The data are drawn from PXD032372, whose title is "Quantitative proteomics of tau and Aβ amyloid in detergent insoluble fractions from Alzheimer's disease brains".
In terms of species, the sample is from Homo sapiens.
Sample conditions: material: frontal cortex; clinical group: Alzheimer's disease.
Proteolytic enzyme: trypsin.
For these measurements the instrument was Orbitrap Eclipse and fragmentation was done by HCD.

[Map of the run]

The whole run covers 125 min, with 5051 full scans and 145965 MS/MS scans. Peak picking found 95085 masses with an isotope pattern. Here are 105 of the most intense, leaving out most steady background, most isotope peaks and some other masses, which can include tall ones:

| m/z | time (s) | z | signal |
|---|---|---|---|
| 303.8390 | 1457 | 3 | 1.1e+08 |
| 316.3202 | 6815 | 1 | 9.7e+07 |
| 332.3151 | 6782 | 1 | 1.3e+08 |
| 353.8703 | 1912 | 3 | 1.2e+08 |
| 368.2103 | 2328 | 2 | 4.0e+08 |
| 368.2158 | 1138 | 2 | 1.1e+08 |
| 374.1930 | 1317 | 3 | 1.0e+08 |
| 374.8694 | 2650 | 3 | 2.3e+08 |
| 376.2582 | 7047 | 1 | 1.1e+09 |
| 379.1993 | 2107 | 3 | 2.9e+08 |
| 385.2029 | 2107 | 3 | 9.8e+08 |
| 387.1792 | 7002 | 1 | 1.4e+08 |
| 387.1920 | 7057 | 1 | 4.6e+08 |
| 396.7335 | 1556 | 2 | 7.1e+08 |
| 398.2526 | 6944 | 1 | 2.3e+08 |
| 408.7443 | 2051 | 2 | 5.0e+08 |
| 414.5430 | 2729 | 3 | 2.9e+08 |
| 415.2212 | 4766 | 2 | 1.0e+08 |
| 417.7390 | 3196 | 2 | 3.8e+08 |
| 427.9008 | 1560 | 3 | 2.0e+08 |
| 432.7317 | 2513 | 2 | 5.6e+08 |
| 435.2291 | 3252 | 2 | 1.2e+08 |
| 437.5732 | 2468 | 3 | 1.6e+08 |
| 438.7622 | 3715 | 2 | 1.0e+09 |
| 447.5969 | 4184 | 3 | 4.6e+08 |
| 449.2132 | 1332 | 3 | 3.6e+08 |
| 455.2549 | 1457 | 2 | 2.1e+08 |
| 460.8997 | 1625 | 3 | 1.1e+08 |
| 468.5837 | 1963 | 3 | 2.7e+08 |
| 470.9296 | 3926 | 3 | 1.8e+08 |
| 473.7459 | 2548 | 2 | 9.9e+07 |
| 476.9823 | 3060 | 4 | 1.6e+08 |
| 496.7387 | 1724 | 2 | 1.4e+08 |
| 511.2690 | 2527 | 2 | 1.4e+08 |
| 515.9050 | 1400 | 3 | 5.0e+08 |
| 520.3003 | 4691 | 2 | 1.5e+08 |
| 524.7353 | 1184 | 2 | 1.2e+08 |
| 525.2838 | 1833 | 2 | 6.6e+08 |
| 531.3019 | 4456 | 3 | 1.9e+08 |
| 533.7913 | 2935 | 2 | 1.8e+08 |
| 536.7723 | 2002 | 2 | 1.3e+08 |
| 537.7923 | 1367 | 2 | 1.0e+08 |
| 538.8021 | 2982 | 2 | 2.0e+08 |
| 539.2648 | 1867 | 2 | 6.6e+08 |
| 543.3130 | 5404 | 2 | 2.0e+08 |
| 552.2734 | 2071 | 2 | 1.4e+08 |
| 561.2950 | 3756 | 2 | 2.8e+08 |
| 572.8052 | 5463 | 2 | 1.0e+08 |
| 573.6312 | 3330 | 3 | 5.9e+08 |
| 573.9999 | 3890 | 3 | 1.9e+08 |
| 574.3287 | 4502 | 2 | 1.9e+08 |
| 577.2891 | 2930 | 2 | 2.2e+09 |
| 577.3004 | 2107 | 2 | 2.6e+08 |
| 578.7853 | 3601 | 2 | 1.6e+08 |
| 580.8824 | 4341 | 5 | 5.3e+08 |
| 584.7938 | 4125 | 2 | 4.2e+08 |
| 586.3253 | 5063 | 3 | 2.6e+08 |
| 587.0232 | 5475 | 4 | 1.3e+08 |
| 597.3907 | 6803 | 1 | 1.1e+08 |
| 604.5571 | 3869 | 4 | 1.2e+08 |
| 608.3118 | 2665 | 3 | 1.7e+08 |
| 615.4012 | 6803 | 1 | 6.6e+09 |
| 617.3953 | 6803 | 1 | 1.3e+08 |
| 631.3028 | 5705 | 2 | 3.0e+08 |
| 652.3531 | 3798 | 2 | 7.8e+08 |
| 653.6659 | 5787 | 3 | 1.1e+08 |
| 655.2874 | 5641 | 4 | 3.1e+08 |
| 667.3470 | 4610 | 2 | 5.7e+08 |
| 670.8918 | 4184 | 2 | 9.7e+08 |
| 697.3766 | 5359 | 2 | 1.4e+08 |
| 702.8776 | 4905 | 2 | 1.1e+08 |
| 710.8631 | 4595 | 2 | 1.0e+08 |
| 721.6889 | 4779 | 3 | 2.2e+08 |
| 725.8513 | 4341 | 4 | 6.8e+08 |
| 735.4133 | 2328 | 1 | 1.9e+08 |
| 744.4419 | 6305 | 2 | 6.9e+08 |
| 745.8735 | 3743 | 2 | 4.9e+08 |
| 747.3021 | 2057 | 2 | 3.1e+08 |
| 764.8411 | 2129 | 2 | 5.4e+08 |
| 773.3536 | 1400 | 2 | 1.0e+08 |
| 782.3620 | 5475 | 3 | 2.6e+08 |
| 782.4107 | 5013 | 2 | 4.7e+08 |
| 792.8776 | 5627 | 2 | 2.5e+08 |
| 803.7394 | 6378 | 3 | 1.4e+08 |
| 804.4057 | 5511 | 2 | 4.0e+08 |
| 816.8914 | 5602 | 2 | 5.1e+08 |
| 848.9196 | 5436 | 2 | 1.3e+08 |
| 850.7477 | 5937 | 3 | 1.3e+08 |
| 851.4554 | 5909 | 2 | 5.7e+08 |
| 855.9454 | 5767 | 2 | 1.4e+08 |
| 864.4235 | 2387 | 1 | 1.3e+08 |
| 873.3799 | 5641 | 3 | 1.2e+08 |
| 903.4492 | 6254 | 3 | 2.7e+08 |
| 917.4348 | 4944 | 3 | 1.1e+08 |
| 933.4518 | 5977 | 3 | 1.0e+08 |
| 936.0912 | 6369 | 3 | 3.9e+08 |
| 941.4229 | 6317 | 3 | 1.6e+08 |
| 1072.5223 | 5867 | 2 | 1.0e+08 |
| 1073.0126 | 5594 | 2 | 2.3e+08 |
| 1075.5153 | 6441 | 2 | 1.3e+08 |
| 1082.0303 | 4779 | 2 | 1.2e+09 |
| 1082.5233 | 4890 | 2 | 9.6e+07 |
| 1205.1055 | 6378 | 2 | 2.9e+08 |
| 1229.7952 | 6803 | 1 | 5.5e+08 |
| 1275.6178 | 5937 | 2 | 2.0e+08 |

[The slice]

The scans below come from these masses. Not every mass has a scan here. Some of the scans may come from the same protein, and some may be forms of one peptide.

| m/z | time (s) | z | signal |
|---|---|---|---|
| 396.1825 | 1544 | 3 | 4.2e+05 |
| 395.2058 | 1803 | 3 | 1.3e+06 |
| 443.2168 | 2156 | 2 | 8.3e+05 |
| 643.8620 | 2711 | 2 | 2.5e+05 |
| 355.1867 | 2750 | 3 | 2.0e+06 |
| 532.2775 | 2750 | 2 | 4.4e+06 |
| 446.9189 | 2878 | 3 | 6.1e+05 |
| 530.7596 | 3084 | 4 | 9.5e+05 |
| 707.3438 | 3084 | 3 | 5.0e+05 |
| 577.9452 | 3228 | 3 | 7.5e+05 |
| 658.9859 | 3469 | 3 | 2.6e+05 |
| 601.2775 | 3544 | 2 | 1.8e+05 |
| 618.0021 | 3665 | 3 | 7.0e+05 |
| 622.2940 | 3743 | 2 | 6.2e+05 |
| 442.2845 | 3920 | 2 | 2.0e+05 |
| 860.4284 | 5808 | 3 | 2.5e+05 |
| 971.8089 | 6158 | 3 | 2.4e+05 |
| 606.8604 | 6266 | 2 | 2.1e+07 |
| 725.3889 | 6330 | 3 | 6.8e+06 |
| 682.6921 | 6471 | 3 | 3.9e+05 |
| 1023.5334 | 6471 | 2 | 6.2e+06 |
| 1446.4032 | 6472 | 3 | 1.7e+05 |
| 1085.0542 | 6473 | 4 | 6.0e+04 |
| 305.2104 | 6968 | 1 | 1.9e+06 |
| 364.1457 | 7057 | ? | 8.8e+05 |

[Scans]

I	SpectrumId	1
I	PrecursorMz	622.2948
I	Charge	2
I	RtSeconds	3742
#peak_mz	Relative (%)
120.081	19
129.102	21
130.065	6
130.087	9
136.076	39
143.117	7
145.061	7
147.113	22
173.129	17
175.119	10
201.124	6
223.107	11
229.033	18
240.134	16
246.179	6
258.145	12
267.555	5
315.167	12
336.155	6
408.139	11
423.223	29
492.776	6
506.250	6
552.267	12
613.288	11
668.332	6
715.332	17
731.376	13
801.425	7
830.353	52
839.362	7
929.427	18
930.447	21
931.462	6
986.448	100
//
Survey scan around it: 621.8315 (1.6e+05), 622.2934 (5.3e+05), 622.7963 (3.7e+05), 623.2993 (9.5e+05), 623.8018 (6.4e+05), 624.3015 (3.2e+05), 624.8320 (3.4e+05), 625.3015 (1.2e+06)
Annotated peaks: 147.113 y1+, 423.223 y3+, 552.267 y4+, 715.332 y5+, 830.353 y6+, 929.427 y7+, 986.448 y8+, 145.061 b2+, 258.145 b3+, 315.167 b4+, 129.102 y1-H2O+, 130.087 y1-NH3+, 240.134 b3-H2O+, 613.288 parent-H2O++, 173.129 int(SL-CO), 201.124 int(SL), 408.139 int(DYE), 120.081 imm F, 136.076 imm Y
First choice: GSLGVDYEFEK 0.99
Protein: Heat shock 70 kDa protein 12A (HSPA12A, O43301)

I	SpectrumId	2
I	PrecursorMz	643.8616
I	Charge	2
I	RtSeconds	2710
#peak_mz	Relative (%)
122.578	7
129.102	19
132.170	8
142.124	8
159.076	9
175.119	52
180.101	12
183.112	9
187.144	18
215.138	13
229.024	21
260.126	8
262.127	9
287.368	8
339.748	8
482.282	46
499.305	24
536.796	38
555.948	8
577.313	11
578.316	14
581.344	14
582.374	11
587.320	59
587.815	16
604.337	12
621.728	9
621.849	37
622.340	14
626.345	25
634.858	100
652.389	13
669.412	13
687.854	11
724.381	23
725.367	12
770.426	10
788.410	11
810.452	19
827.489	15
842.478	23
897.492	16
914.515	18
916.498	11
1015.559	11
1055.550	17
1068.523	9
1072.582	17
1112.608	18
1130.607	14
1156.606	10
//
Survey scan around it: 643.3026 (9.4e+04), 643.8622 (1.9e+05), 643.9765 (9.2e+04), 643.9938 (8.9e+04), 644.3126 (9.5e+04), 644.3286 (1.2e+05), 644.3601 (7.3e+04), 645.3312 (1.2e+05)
Annotated peaks: 175.119 y1+, 499.305 y4+, 669.412 y6+, 827.489 y8+, 914.515 y9+, 1015.559 y10+, 1072.582 y11+, 536.796 y11++, 587.320 y12++, 215.138 b2+, 788.410 b9+, 1112.608 b12+, 482.282 y4-NH3+, 581.344 y5-NH3+, 652.389 y6-NH3+, 810.452 y8-NH3+, 897.492 y9-NH3+, 1055.550 y11-NH3+, 1156.606 y12-NH3+, 578.316 y12-H2O++, 187.144 a2+, 634.858 parent-H2O++, 159.076 int(TG), 260.126 int(TGT)
First choice: LTGTSGTAVPARR 0.99
Protein: Heat shock 70 kDa protein 12A (HSPA12A, O43301)

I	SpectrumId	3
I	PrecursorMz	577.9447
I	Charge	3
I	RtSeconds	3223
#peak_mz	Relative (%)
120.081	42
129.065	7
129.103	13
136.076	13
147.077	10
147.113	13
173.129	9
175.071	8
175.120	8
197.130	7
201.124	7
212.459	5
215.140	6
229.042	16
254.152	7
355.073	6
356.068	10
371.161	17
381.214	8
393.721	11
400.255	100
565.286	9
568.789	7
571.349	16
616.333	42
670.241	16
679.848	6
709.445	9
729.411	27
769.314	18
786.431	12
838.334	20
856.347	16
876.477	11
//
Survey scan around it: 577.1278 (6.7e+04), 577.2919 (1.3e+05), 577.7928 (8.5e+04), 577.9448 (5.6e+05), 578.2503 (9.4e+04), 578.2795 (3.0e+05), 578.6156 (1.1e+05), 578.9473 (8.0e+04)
Annotated peaks: 147.113 y1+, 400.255 y4+, 616.333 y6+, 729.411 y7+, 876.477 y8+, 175.071 b2+, 670.241 b6+, 769.314 b7+, 856.347 b8+, 129.103 y1-H2O+, 838.334 b8-H2O+, 147.077 a2+, 197.130 int(IT-H2O), 215.140 int(IT), 254.152 int(PGV), 120.081 imm F
First choice: SSEHDNVSFITDPGVK 0.99
Protein: Heat shock 70 kDa protein 12A (HSPA12A, O43301)

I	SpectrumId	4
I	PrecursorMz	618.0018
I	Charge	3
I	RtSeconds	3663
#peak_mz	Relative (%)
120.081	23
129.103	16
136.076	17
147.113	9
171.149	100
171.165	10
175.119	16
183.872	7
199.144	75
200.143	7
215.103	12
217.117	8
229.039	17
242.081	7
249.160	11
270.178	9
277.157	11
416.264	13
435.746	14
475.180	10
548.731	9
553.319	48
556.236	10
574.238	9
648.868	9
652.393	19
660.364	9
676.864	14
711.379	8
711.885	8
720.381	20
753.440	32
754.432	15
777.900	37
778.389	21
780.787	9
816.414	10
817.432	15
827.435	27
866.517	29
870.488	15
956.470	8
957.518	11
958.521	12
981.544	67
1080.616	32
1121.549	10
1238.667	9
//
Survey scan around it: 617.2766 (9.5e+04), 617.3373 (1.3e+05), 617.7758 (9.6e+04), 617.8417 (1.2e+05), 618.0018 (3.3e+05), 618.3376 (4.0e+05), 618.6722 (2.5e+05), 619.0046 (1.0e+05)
Annotated peaks: 175.119 y1+, 416.264 y3+, 553.319 y4+, 652.393 y5+, 753.440 y6+, 866.517 y7+, 981.544 y8+, 1080.616 y9+, 1238.667 y11+, 676.864 y13++, 720.381 y14++, 777.900 y15++, 827.435 y16++, 199.144 b2+, 711.379 y14-H2O++, 171.149 a2+, 215.103 int(VD), 711.885 y14-H2O++ isotope
First choice: VVVDSGGGTVDLTVHQIR 0.99
Protein: Heat shock 70 kDa protein 12A (HSPA12A, O43301)

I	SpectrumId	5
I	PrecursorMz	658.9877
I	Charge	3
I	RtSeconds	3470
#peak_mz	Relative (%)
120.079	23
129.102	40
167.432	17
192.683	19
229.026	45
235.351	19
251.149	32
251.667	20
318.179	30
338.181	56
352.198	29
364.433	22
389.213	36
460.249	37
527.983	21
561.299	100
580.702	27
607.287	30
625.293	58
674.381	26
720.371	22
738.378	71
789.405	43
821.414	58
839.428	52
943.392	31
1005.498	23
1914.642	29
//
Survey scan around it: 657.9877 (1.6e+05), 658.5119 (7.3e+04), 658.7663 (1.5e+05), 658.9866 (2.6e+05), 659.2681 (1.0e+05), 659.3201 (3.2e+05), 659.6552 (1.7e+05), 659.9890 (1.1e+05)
Annotated peaks: 318.179 y3+, 389.213 y4+, 460.249 y5+, 561.299 y6+, 674.381 y7+, 789.405 y8+, 1005.498 y10+, 251.149 b2+, 352.198 b3+, 625.293 b6+, 738.378 b7+, 839.428 b8+, 129.102 y1-H2O+, 607.287 b6-H2O+, 720.371 b7-H2O+, 821.414 b8-H2O+
First choice: LHTTGDLTMDTDLTAANGK 0.99
Protein: Heat shock 70 kDa protein 12A (HSPA12A, O43301)

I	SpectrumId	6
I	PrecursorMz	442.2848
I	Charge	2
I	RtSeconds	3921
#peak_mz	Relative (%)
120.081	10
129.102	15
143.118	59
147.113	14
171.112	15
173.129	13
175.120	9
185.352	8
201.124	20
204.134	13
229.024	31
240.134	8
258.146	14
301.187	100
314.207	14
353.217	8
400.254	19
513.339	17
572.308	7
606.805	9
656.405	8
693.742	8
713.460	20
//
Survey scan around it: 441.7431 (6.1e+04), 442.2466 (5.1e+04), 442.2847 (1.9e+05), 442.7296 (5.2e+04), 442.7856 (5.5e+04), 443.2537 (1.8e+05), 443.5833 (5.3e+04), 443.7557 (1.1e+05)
Annotated peaks: 147.113 y1+, 204.134 y2+, 301.187 y3+, 400.254 y4+, 513.339 y5+, 713.460 y7+, 171.112 b2+, 258.146 b3+, 129.102 y1-H2O+, 240.134 b3-H2O+, 353.217 b4-H2O+, 143.118 a2+, 173.129 int(IS-CO), 201.124 int(IS), 314.207 int(ISL)
First choice: GISLIVPGK 0.99
Protein: Rap1 GTPase-activating protein 1 (RAP1GAP, P47736)

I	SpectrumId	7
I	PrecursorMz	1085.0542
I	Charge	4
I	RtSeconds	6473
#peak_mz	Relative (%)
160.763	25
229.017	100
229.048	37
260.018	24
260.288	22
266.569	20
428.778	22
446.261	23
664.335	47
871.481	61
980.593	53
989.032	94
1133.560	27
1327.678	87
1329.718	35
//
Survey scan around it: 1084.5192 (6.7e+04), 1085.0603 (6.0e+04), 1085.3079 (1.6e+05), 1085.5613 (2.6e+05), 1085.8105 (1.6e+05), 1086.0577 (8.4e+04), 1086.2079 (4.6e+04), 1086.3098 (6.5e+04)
Annotated peaks: 446.261 y4+, 871.481 y8+, 1327.678 y12+, 664.335 y12++, 980.593 b9+
First choice: EGPFPLILLPQFGGYWIEGTNHEITSIPETEPLQSPTTK 0.60 or another sequence or form 0.40
Protein: Rap1 GTPase-activating protein 1 (RAP1GAP, P47736), if the peptide is right

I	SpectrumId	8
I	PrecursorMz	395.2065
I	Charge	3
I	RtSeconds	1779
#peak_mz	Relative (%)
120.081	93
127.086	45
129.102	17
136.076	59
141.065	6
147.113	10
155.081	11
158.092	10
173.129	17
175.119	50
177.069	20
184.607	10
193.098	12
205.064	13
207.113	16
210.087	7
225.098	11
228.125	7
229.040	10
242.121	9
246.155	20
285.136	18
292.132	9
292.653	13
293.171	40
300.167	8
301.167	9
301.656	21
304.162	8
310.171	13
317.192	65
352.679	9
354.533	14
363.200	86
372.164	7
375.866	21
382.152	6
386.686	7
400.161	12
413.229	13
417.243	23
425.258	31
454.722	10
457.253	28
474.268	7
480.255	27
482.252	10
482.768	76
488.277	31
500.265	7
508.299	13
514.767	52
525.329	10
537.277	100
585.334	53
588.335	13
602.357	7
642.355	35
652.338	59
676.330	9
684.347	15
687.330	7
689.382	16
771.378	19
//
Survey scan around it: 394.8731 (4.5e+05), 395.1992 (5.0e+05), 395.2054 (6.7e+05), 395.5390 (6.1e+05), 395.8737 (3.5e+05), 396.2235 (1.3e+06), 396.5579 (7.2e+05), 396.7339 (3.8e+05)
Annotated peaks: 175.119 y1+, 246.155 y2+, 317.192 y3+, 480.255 y4+, 537.277 y5+, 684.347 y6+, 771.378 y7+, 454.722 y8++, 413.229 b3+, 500.265 b4+, 352.679 b6++, 158.092 y1-NH3+, 300.167 y3-NH3+, 482.252 b4-H2O+, 242.121 b4-NH3++, 687.330 b6-NH3+, 372.164 int(FHS), 120.081 imm F, 136.076 imm Y
First choice: KFHSFGYAAR 0.99
Protein: Heat shock 70 kDa protein 12A (HSPA12A, O43301)

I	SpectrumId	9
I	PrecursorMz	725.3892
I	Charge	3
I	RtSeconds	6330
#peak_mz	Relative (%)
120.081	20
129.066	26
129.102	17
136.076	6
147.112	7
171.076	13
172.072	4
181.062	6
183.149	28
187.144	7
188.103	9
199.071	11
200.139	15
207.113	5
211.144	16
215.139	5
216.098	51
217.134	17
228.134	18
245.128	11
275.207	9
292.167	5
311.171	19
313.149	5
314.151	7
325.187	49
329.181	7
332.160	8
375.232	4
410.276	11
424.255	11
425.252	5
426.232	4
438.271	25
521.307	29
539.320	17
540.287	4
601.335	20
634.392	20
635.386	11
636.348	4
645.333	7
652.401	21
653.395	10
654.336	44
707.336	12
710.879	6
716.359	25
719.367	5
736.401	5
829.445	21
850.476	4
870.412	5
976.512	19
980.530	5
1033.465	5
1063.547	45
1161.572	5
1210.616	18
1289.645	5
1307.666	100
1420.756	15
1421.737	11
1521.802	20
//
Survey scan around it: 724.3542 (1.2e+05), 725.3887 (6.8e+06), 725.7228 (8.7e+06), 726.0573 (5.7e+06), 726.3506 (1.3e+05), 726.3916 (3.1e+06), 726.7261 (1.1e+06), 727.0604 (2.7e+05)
Annotated peaks: 147.112 y1+, 275.207 y2+, 438.271 y3+, 601.335 y4+, 716.359 y5+, 829.445 y6+, 976.512 y7+, 1063.547 y8+, 1210.616 y9+, 1307.666 y10+, 654.336 y10++, 1420.756 y11+, 710.879 y11++, 1521.802 y12+, 216.098 b2+, 313.149 b3+, 426.232 b4+, 129.102 y1-H2O+, 1289.645 y10-H2O+, 645.333 y10-H2O++, 199.071 b2-NH3+, 736.401 b7-H2O+, 188.103 a2+, 183.149 int(PL-CO), 187.144 int(IT-CO), 200.139 int(LN-CO), 211.144 int(PL), 215.139 int(IT), 217.134 int(PF-CO), 228.134 int(LN), 245.128 int(PF), 292.167 int(YK), 311.171 int(NIT-H2O), 314.151 int(PFS-H2O), 325.187 int(NPL), 329.181 int(NIT), 332.160 int(PFS), 539.320 int(PLNIT), 652.401 int(PLNITL), 707.336 int(PFSFID), 120.081 imm F, 136.076 imm Y
First choice: TNPLNITLPFSFIDYYKK 0.99
Protein: Heat shock 70 kDa protein 12A (HSPA12A, O43301)

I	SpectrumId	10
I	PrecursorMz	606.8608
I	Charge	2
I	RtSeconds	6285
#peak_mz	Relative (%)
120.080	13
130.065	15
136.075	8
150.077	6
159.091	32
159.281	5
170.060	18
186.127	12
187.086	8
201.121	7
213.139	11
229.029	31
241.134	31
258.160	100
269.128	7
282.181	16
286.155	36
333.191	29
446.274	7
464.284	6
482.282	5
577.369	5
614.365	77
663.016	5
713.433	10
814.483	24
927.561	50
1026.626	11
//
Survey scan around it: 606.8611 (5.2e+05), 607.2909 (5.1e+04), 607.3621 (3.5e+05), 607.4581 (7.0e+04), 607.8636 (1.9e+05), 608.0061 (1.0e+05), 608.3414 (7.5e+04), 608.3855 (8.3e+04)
Annotated peaks: 333.191 y2+, 446.274 y3+, 614.365 y5+, 713.433 y6+, 814.483 y7+, 927.561 y8+, 464.284 y8++, 1026.626 y9+, 286.155 b2+, 482.282 b4-H2O+, 258.160 a2+, 201.121 int(TV), 282.181 int(PAI), 159.091 imm W
First choice: WVITVPAIWK 0.50 or WVLTVPAIWK 0.50
The I/L forms fit the peaks equally well.
Protein: Heat shock 70 kDa protein 12A (HSPA12A, O43301) (or a close relative)

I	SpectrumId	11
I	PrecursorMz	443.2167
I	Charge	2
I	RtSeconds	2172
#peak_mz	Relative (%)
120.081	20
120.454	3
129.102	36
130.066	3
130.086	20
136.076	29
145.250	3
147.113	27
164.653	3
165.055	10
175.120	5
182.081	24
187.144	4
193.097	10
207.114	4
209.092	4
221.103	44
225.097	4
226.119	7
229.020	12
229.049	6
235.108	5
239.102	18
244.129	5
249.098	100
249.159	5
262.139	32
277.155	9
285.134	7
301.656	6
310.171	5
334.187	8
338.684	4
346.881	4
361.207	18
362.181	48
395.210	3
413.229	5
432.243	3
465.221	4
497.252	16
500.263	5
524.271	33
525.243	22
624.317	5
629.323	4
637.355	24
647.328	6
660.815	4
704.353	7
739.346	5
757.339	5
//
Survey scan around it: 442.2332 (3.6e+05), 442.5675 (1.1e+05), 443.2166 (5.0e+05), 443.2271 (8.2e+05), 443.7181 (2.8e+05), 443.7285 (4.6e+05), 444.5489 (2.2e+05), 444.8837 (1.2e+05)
Relative to scan 8, the neutral mass is about 298.18 Da lighter. Shared peaks include scan 8's b3+ and b4+. Moved by the same mass: that scan's y4+ to 182.081 (y1+ here), y5+ to 239.102 (y2+ here).
Annotated peaks: 182.081 y1+, 239.102 y2+, 757.339 y6+, 413.229 b3+, 500.263 b4+, 647.328 b5+, 704.353 b6+, 629.323 b5-H2O+, 120.081 imm F, 136.076 imm Y
First choice: KFHSFGY 0.80 or another sequence or form 0.20
Protein: Heat shock 70 kDa protein 12A (HSPA12A, O43301), if the peptide is right

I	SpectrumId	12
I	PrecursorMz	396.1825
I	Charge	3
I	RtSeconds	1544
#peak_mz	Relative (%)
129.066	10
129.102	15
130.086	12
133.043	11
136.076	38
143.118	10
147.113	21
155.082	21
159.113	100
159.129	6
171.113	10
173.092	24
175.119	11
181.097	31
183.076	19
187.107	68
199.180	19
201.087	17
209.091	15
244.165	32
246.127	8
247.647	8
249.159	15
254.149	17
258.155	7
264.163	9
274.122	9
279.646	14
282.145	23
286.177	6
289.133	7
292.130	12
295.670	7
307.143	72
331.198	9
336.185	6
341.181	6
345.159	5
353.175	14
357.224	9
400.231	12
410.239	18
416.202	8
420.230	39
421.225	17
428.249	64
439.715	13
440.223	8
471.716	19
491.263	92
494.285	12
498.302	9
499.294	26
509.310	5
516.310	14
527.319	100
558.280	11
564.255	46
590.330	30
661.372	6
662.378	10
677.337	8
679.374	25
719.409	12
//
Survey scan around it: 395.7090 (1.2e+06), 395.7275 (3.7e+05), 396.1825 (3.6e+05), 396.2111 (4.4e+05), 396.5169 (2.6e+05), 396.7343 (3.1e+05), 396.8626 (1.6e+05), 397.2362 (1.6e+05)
Annotated peaks: 175.119 y1+, 421.225 y3+, 558.280 y4+, 279.646 y4++, 336.185 y5++, 416.202 y6++, 258.155 y2-CH4SO+, 357.224 y3-CH4SO+, 494.285 y4-CH4SO+, 247.647 y4-CH4SO++, 471.716 y7-H2O++, 209.091 b2-H2O+, 133.043 imm C(cam)
First choice: EPEC(cam)IHVM(ox)R 0.90
Protein: Heat shock 70 kDa protein 12A (HSPA12A, O43301)
Likely also present: EAVAIC(cam)K (2+, m/z 395.71): 147.113 y1+, 201.087 b2+, 307.143 y2+, 420.230 y3+, 491.263 y4+, 590.330 y5+, 661.372 y6+

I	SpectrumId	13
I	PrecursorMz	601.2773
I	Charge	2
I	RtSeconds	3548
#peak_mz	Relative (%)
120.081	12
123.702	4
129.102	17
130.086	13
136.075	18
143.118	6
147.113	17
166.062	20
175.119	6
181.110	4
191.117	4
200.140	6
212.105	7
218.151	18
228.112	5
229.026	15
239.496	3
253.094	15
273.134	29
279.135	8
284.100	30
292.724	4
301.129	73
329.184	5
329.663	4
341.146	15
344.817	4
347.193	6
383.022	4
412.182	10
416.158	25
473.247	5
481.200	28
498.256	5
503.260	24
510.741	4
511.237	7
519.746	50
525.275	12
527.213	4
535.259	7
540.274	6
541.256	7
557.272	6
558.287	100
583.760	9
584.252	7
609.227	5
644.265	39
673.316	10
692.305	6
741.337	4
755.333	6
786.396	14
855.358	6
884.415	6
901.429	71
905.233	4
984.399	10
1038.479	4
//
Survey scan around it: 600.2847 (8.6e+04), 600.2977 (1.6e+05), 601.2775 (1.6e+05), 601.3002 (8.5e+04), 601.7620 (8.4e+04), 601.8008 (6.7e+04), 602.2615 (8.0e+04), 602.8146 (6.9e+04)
Annotated peaks: 147.113 y1+, 218.151 y2+, 347.193 y3+, 558.287 y5+, 673.316 y6+, 786.396 y7+, 901.429 y8+, 1038.479 y9+, 519.746 y9++, 301.129 b2+, 416.158 b3+, 644.265 b5+, 855.358 b7+, 984.399 b8+, 129.102 y1-H2O+, 130.086 y1-NH3+, 200.140 y2-H2O+, 329.184 y3-H2O+, 540.274 y5-H2O+, 541.256 y5-NH3+, 884.415 y8-NH3+, 510.741 y9-H2O++, 511.237 b4-H2O+, 273.134 a2+, 212.105 int(PN), 253.094 int(HD), 341.146 int(PNE), 412.182 int(PNEA), 481.200 int(HDLD), 136.075 imm Y
First choice: YHDLDPNEAK 0.99
Protein: Heat shock 70 kDa protein 12A (HSPA12A, O43301)

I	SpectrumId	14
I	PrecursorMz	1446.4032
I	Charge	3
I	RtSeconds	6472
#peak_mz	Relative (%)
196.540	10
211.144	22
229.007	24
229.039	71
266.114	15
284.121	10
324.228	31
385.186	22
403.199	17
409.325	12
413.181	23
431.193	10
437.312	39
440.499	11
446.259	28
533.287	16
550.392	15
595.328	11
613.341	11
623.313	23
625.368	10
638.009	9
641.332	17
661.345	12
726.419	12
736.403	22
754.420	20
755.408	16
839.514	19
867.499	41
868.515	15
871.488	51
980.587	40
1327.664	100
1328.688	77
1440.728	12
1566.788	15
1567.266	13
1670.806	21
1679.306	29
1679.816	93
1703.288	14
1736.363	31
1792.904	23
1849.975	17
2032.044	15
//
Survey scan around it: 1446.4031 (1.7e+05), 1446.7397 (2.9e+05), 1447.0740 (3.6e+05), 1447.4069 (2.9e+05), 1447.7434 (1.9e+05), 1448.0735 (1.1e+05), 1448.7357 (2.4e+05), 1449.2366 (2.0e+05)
Annotated peaks: 446.259 y4+, 533.287 y5+, 661.345 y6+, 871.488 y8+, 1327.664 y12+, 1566.788 y28++, 1679.306 y30++, 284.121 b3+, 431.193 b4+, 641.332 b6+, 754.420 b7+, 867.499 b8+, 980.587 b9+, 755.408 y14-H2O++, 1670.806 y30-NH3++, 266.114 b3-H2O+, 413.181 b4-H2O+, 623.313 b6-H2O+, 736.403 b7-H2O+, 403.199 a4+, 726.419 a7+, 1440.728 parent-NH3+++, 211.144 int(PL), 324.228 int(PLI), 437.312 int(PLIL), 550.392 int(PLILL), 1679.816 y30++ isotope
First choice: EGPFPLILLPQFGGYWIEGTNHEITSIPETEPLQSPTTK 0.90
Protein: Rap1 GTPase-activating protein 1 (RAP1GAP, P47736)

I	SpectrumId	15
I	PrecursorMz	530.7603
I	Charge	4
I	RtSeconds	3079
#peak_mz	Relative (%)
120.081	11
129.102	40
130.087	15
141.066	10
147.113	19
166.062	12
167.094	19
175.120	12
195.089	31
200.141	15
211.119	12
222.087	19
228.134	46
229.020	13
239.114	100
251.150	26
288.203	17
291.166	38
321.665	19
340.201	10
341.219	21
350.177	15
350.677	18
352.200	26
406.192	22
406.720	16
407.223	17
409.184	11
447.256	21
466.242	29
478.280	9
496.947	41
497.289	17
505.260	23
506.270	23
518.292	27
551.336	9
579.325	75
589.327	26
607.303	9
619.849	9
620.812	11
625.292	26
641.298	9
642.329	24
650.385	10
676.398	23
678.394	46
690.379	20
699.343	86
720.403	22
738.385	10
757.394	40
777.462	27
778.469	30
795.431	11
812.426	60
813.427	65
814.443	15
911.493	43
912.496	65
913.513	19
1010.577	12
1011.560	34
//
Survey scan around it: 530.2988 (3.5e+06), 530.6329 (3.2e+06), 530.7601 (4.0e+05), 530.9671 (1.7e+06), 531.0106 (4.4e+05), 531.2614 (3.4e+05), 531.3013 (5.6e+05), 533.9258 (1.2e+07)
Relative to scan 5, the neutral mass is about 145.07 Da heavier. Recurring here: that scan's b2+, b3+, b6+ and b7+.
Annotated peaks: 147.113 y1+, 447.256 y4+, 518.292 y5+, 589.327 y6+, 690.379 y7+, 641.298 y12++, 251.150 b2+, 352.200 b3+, 625.292 b6+, 738.385 b7+, 129.102 y1-H2O+, 130.087 y1-NH3+
First choice: LHTTGDLTM(ox)DTDLTAAN(deam)GKK 0.75 or another sequence or form 0.25
Protein: Heat shock 70 kDa protein 12A (HSPA12A, O43301), if the peptide is right

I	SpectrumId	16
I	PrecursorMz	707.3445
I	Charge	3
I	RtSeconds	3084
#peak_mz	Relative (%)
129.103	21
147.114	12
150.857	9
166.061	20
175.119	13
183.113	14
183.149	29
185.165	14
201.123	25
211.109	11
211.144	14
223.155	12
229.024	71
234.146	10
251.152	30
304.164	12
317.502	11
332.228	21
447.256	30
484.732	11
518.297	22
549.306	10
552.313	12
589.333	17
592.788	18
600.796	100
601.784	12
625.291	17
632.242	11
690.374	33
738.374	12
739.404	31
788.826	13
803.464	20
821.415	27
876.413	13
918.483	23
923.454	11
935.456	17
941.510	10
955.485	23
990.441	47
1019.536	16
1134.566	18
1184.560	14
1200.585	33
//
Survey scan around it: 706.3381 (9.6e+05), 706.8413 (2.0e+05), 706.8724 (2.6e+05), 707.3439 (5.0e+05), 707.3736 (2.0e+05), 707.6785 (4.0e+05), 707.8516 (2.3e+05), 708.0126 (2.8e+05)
Compared with scan 5, this peptide measures about 145.07 Da heavier. Recurring here: scan 5's b2+, b6+ and b7+.
Annotated peaks: 147.114 y1+, 332.228 y3+, 447.256 y4+, 518.297 y5+, 589.333 y6+, 690.374 y7+, 803.464 y8+, 918.483 y9+, 1019.536 y10+, 1134.566 y11+, 935.456 y18++, 251.152 b2+, 625.291 b6+, 738.374 b7+, 129.103 y1-H2O+, 876.413 y17-NH3++, 821.415 b8-H2O+, 484.732 b9-H2O++, 223.155 a2+
First choice: LHTTGDLTM(ox)DTDLTAAN(deam)GKK 0.98
Protein: Heat shock 70 kDa protein 12A (HSPA12A, O43301)

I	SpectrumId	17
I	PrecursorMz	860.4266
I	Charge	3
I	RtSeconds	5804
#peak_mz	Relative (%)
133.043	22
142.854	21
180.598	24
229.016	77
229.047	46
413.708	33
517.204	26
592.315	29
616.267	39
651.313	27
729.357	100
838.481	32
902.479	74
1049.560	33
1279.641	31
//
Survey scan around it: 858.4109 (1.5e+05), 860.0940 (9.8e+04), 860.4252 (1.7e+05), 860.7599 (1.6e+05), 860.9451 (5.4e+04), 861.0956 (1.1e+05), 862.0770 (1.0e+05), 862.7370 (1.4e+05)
Annotated peaks: 592.315 y5+, 902.479 y8+, 1049.560 y9+, 1279.641 y11+, 517.204 b4+, 616.267 b5+, 729.357 b6+, 413.708 b7++, 838.481 y8-CH4SO+, 133.043 imm C(cam)
First choice: TYHDVIPISC(cam)LTEFPNVVQM(ox)AK via the M+1 peak 0.90
Protein: Rap1 GTPase-activating protein 1 (RAP1GAP, P47736)

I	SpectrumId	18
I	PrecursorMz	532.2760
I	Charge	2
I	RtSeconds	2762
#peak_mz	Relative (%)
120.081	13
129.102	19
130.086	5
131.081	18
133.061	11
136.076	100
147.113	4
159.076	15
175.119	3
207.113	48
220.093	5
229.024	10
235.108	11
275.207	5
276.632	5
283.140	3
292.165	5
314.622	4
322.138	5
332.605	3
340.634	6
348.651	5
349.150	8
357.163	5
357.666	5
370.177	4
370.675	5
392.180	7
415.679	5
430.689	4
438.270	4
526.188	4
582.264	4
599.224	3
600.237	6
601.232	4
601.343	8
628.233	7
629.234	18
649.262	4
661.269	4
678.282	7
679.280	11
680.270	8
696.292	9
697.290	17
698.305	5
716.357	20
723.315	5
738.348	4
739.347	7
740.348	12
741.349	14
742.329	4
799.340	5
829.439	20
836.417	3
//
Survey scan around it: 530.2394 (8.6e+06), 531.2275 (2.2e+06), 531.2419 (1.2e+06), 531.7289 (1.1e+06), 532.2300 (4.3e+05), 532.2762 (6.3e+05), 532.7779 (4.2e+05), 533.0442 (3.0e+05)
Compared with scan 9, this peptide measures about 1110.61 Da lighter. Shared peaks include that scan's y1+, y2+, y3+, y4+, y5+ and y6+.
Annotated peaks: 147.113 y1+, 275.207 y2+, 438.270 y3+, 601.343 y4+, 716.357 y5+, 829.439 y6+, 235.108 b2+, 129.102 y1-H2O+, 130.086 y1-NH3+, 207.113 a2+, 292.165 int(YK), 392.180 int(IDY), 120.081 imm F, 136.076 imm Y
First choice: SFIDYYKK 0.99
Protein: Heat shock 70 kDa protein 12A (HSPA12A, O43301)

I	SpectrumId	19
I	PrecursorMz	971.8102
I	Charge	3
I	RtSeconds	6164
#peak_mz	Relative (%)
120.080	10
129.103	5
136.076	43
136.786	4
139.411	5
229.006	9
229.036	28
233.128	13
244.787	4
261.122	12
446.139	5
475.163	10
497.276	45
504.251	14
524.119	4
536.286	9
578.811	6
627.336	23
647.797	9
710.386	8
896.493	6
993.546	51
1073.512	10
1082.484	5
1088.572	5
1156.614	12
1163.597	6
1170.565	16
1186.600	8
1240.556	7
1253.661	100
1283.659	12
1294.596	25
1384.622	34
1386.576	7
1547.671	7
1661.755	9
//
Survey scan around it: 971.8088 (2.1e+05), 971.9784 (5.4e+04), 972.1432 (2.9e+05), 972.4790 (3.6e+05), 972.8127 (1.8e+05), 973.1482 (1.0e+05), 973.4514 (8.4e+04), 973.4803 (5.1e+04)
Annotated peaks: 710.386 y6+, 896.493 y8+, 993.546 y9+, 497.276 y9++, 1156.614 y10+, 578.811 y10++, 1253.661 y11+, 627.336 y11++, 475.163 b4+, 1547.671 b13+, 233.128 int(PY-CO), 261.122 int(PY), 120.080 imm F, 136.076 imm Y
First choice: C(pyrocam)SFPPPLKTEEDYIPYPSVHEVLGR 0.35 or another sequence or form 0.65
Protein: Rap1 GTPase-activating protein 1 (RAP1GAP, P47736), if the peptide is right

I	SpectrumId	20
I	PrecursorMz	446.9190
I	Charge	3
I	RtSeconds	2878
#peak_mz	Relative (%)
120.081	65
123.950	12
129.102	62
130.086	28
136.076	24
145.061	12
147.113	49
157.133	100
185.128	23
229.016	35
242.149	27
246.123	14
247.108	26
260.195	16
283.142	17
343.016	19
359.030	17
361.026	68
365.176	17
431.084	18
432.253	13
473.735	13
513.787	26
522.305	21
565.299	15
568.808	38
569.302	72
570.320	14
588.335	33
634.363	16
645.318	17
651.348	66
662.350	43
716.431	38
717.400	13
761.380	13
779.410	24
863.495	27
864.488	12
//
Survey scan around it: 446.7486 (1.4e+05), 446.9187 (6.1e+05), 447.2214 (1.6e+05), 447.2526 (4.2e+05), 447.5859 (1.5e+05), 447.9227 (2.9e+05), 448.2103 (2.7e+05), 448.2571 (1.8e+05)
Annotated peaks: 147.113 y1+, 260.195 y2+, 588.335 y5+, 716.431 y6+, 863.495 y7+, 432.253 y7++, 513.787 y8++, 185.128 b2+, 129.102 y1-H2O+, 130.086 y1-NH3+, 570.320 y5-H2O+, 568.808 y9-H2O++, 569.302 y9-NH3++, 157.133 a2+, 242.149 int(LQ), 120.081 imm F, 136.076 imm Y
First choice: ALQYFKEQALK 0.99
Protein: Heat shock 70 kDa protein 12A (HSPA12A, O43301)

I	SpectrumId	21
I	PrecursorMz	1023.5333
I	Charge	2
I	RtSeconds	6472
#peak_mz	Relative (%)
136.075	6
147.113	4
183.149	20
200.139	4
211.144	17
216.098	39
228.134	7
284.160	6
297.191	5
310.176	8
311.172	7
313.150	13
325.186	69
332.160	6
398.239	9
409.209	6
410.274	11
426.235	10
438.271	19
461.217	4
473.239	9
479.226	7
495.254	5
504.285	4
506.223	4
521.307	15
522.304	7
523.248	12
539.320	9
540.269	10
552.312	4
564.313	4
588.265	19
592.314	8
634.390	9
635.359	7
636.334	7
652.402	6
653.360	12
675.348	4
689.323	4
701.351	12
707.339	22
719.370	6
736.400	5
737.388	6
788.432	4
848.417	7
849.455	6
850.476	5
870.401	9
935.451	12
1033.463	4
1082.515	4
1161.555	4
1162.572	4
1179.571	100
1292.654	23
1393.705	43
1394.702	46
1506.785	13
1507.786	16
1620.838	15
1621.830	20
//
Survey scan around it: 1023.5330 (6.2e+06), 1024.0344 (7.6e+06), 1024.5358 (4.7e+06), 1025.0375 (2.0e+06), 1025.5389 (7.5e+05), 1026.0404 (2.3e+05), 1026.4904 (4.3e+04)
Relative to scan 9, the neutral mass is about 128.09 Da lighter. The peaks in common include scan 9's b2+, b3+, b4+ and y1+. Moved by the same mass: that scan's y3+ to 310.176 (y2+ here), y4+ to 473.239 (y3+ here), y5+ to 588.265 (y4+ here), y6+ to 701.351 (y5+ here), y7+ to 848.417 (y6+ here).
Annotated peaks: 147.113 y1+, 310.176 y2+, 473.239 y3+, 588.265 y4+, 701.351 y5+, 848.417 y6+, 935.451 y7+, 1082.515 y8+, 1179.571 y9+, 1292.654 y10+, 1393.705 y11+, 1506.785 y12+, 1620.838 y13+, 216.098 b2+, 313.150 b3+, 426.235 b4+, 653.360 b6+, 1161.555 y9-H2O+, 409.209 b4-NH3+, 523.248 b5-NH3+, 636.334 b6-NH3+, 736.400 b7-H2O+, 737.388 b7-NH3+, 398.239 a4+, 183.149 int(PL-CO), 200.139 int(LN-CO), 211.144 int(PL), 228.134 int(LN), 325.186 int(NPL), 332.160 int(PFS), 438.271 int(PLNI), 479.226 int(PFSF), 539.320 int(PLNIT), 592.314 int(PFSFI), 652.402 int(PLNITL), 707.339 int(PFSFID), 136.075 imm Y, 1394.702 y11+ isotope, 1507.786 y12+ isotope, 1621.830 y13+ isotope
First choice: TNPLNITLPFSFIDYYK 0.99
Protein: Heat shock 70 kDa protein 12A (HSPA12A, O43301)

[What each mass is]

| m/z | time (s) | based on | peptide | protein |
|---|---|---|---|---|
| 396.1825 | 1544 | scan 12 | EPEC(cam)IHVM(ox)R | HSPA12A |
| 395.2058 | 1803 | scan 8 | KFHSFGYAAR | HSPA12A |
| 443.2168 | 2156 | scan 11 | KFHSFGY (uncertain) | HSPA12A, if the peptide is right |
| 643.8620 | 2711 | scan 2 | LTGTSGTAVPARR | HSPA12A |
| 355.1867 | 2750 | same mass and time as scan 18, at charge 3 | SFIDYYKK | HSPA12A |
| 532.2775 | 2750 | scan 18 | SFIDYYKK | HSPA12A |
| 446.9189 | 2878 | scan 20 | ALQYFKEQALK | HSPA12A |
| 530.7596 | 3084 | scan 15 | LHTTGDLTM(ox)DTDLTAAN(deam)GKK (uncertain) | HSPA12A, if the peptide is right |
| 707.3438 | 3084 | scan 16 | LHTTGDLTM(ox)DTDLTAAN(deam)GKK | HSPA12A |
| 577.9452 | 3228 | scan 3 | SSEHDNVSFITDPGVK | HSPA12A |
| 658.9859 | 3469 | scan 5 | LHTTGDLTMDTDLTAANGK | HSPA12A |
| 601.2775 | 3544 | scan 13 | YHDLDPNEAK | HSPA12A |
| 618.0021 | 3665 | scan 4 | VVVDSGGGTVDLTVHQIR | HSPA12A |
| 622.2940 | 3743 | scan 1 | GSLGVDYEFEK | HSPA12A |
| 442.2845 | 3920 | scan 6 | GISLIVPGK | RAP1GAP |
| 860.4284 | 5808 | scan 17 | TYHDVIPISC(cam)LTEFPNVVQM(ox)AK via the M+1 peak | RAP1GAP |
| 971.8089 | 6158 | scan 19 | C(pyrocam)SFPPPLKTEEDYIPYPSVHEVLGR (only a guess) | RAP1GAP, if the peptide is right |
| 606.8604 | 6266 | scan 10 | WVITVPAIWK (I or L uncertain) | HSPA12A (or a close relative) |
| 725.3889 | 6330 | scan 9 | TNPLNITLPFSFIDYYKK | HSPA12A |
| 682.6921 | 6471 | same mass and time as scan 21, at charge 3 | TNPLNITLPFSFIDYYK | HSPA12A |
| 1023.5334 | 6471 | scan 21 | TNPLNITLPFSFIDYYK | HSPA12A |
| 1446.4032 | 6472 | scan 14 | EGPFPLILLPQFGGYWIEGTNHEITSIPETEPLQSPTTK | RAP1GAP |
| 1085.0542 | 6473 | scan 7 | EGPFPLILLPQFGGYWIEGTNHEITSIPETEPLQSPTTK (uncertain) | RAP1GAP, if the peptide is right |
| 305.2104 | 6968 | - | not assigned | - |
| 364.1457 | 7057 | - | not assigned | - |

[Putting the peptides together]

- Scans 1, 2, 3, 4, 5, 8, 9, 10, 12, 13, 16, 18, 20 and 21: 14 peptides of Heat shock 70 kDa protein 12A (HSPA12A, O43301). These scans cover residues 77-85, 110-119, 122-131, 143-162, 172-182, 199-208, 312-329, 347-357, 398-415, 604-619 and 628-640 of its 675 residues. 1 of the peptides could also come from a close relative. Scans 11 and 15 may belong here too.
- Scans 6, 14 and 17: 3 peptides of Rap1 GTPase-activating protein 1 (RAP1GAP, P47736). These scans cover residues 40-78, 137-158 and 475-483 of its 663 residues. Scans 7 and 19 may belong here too.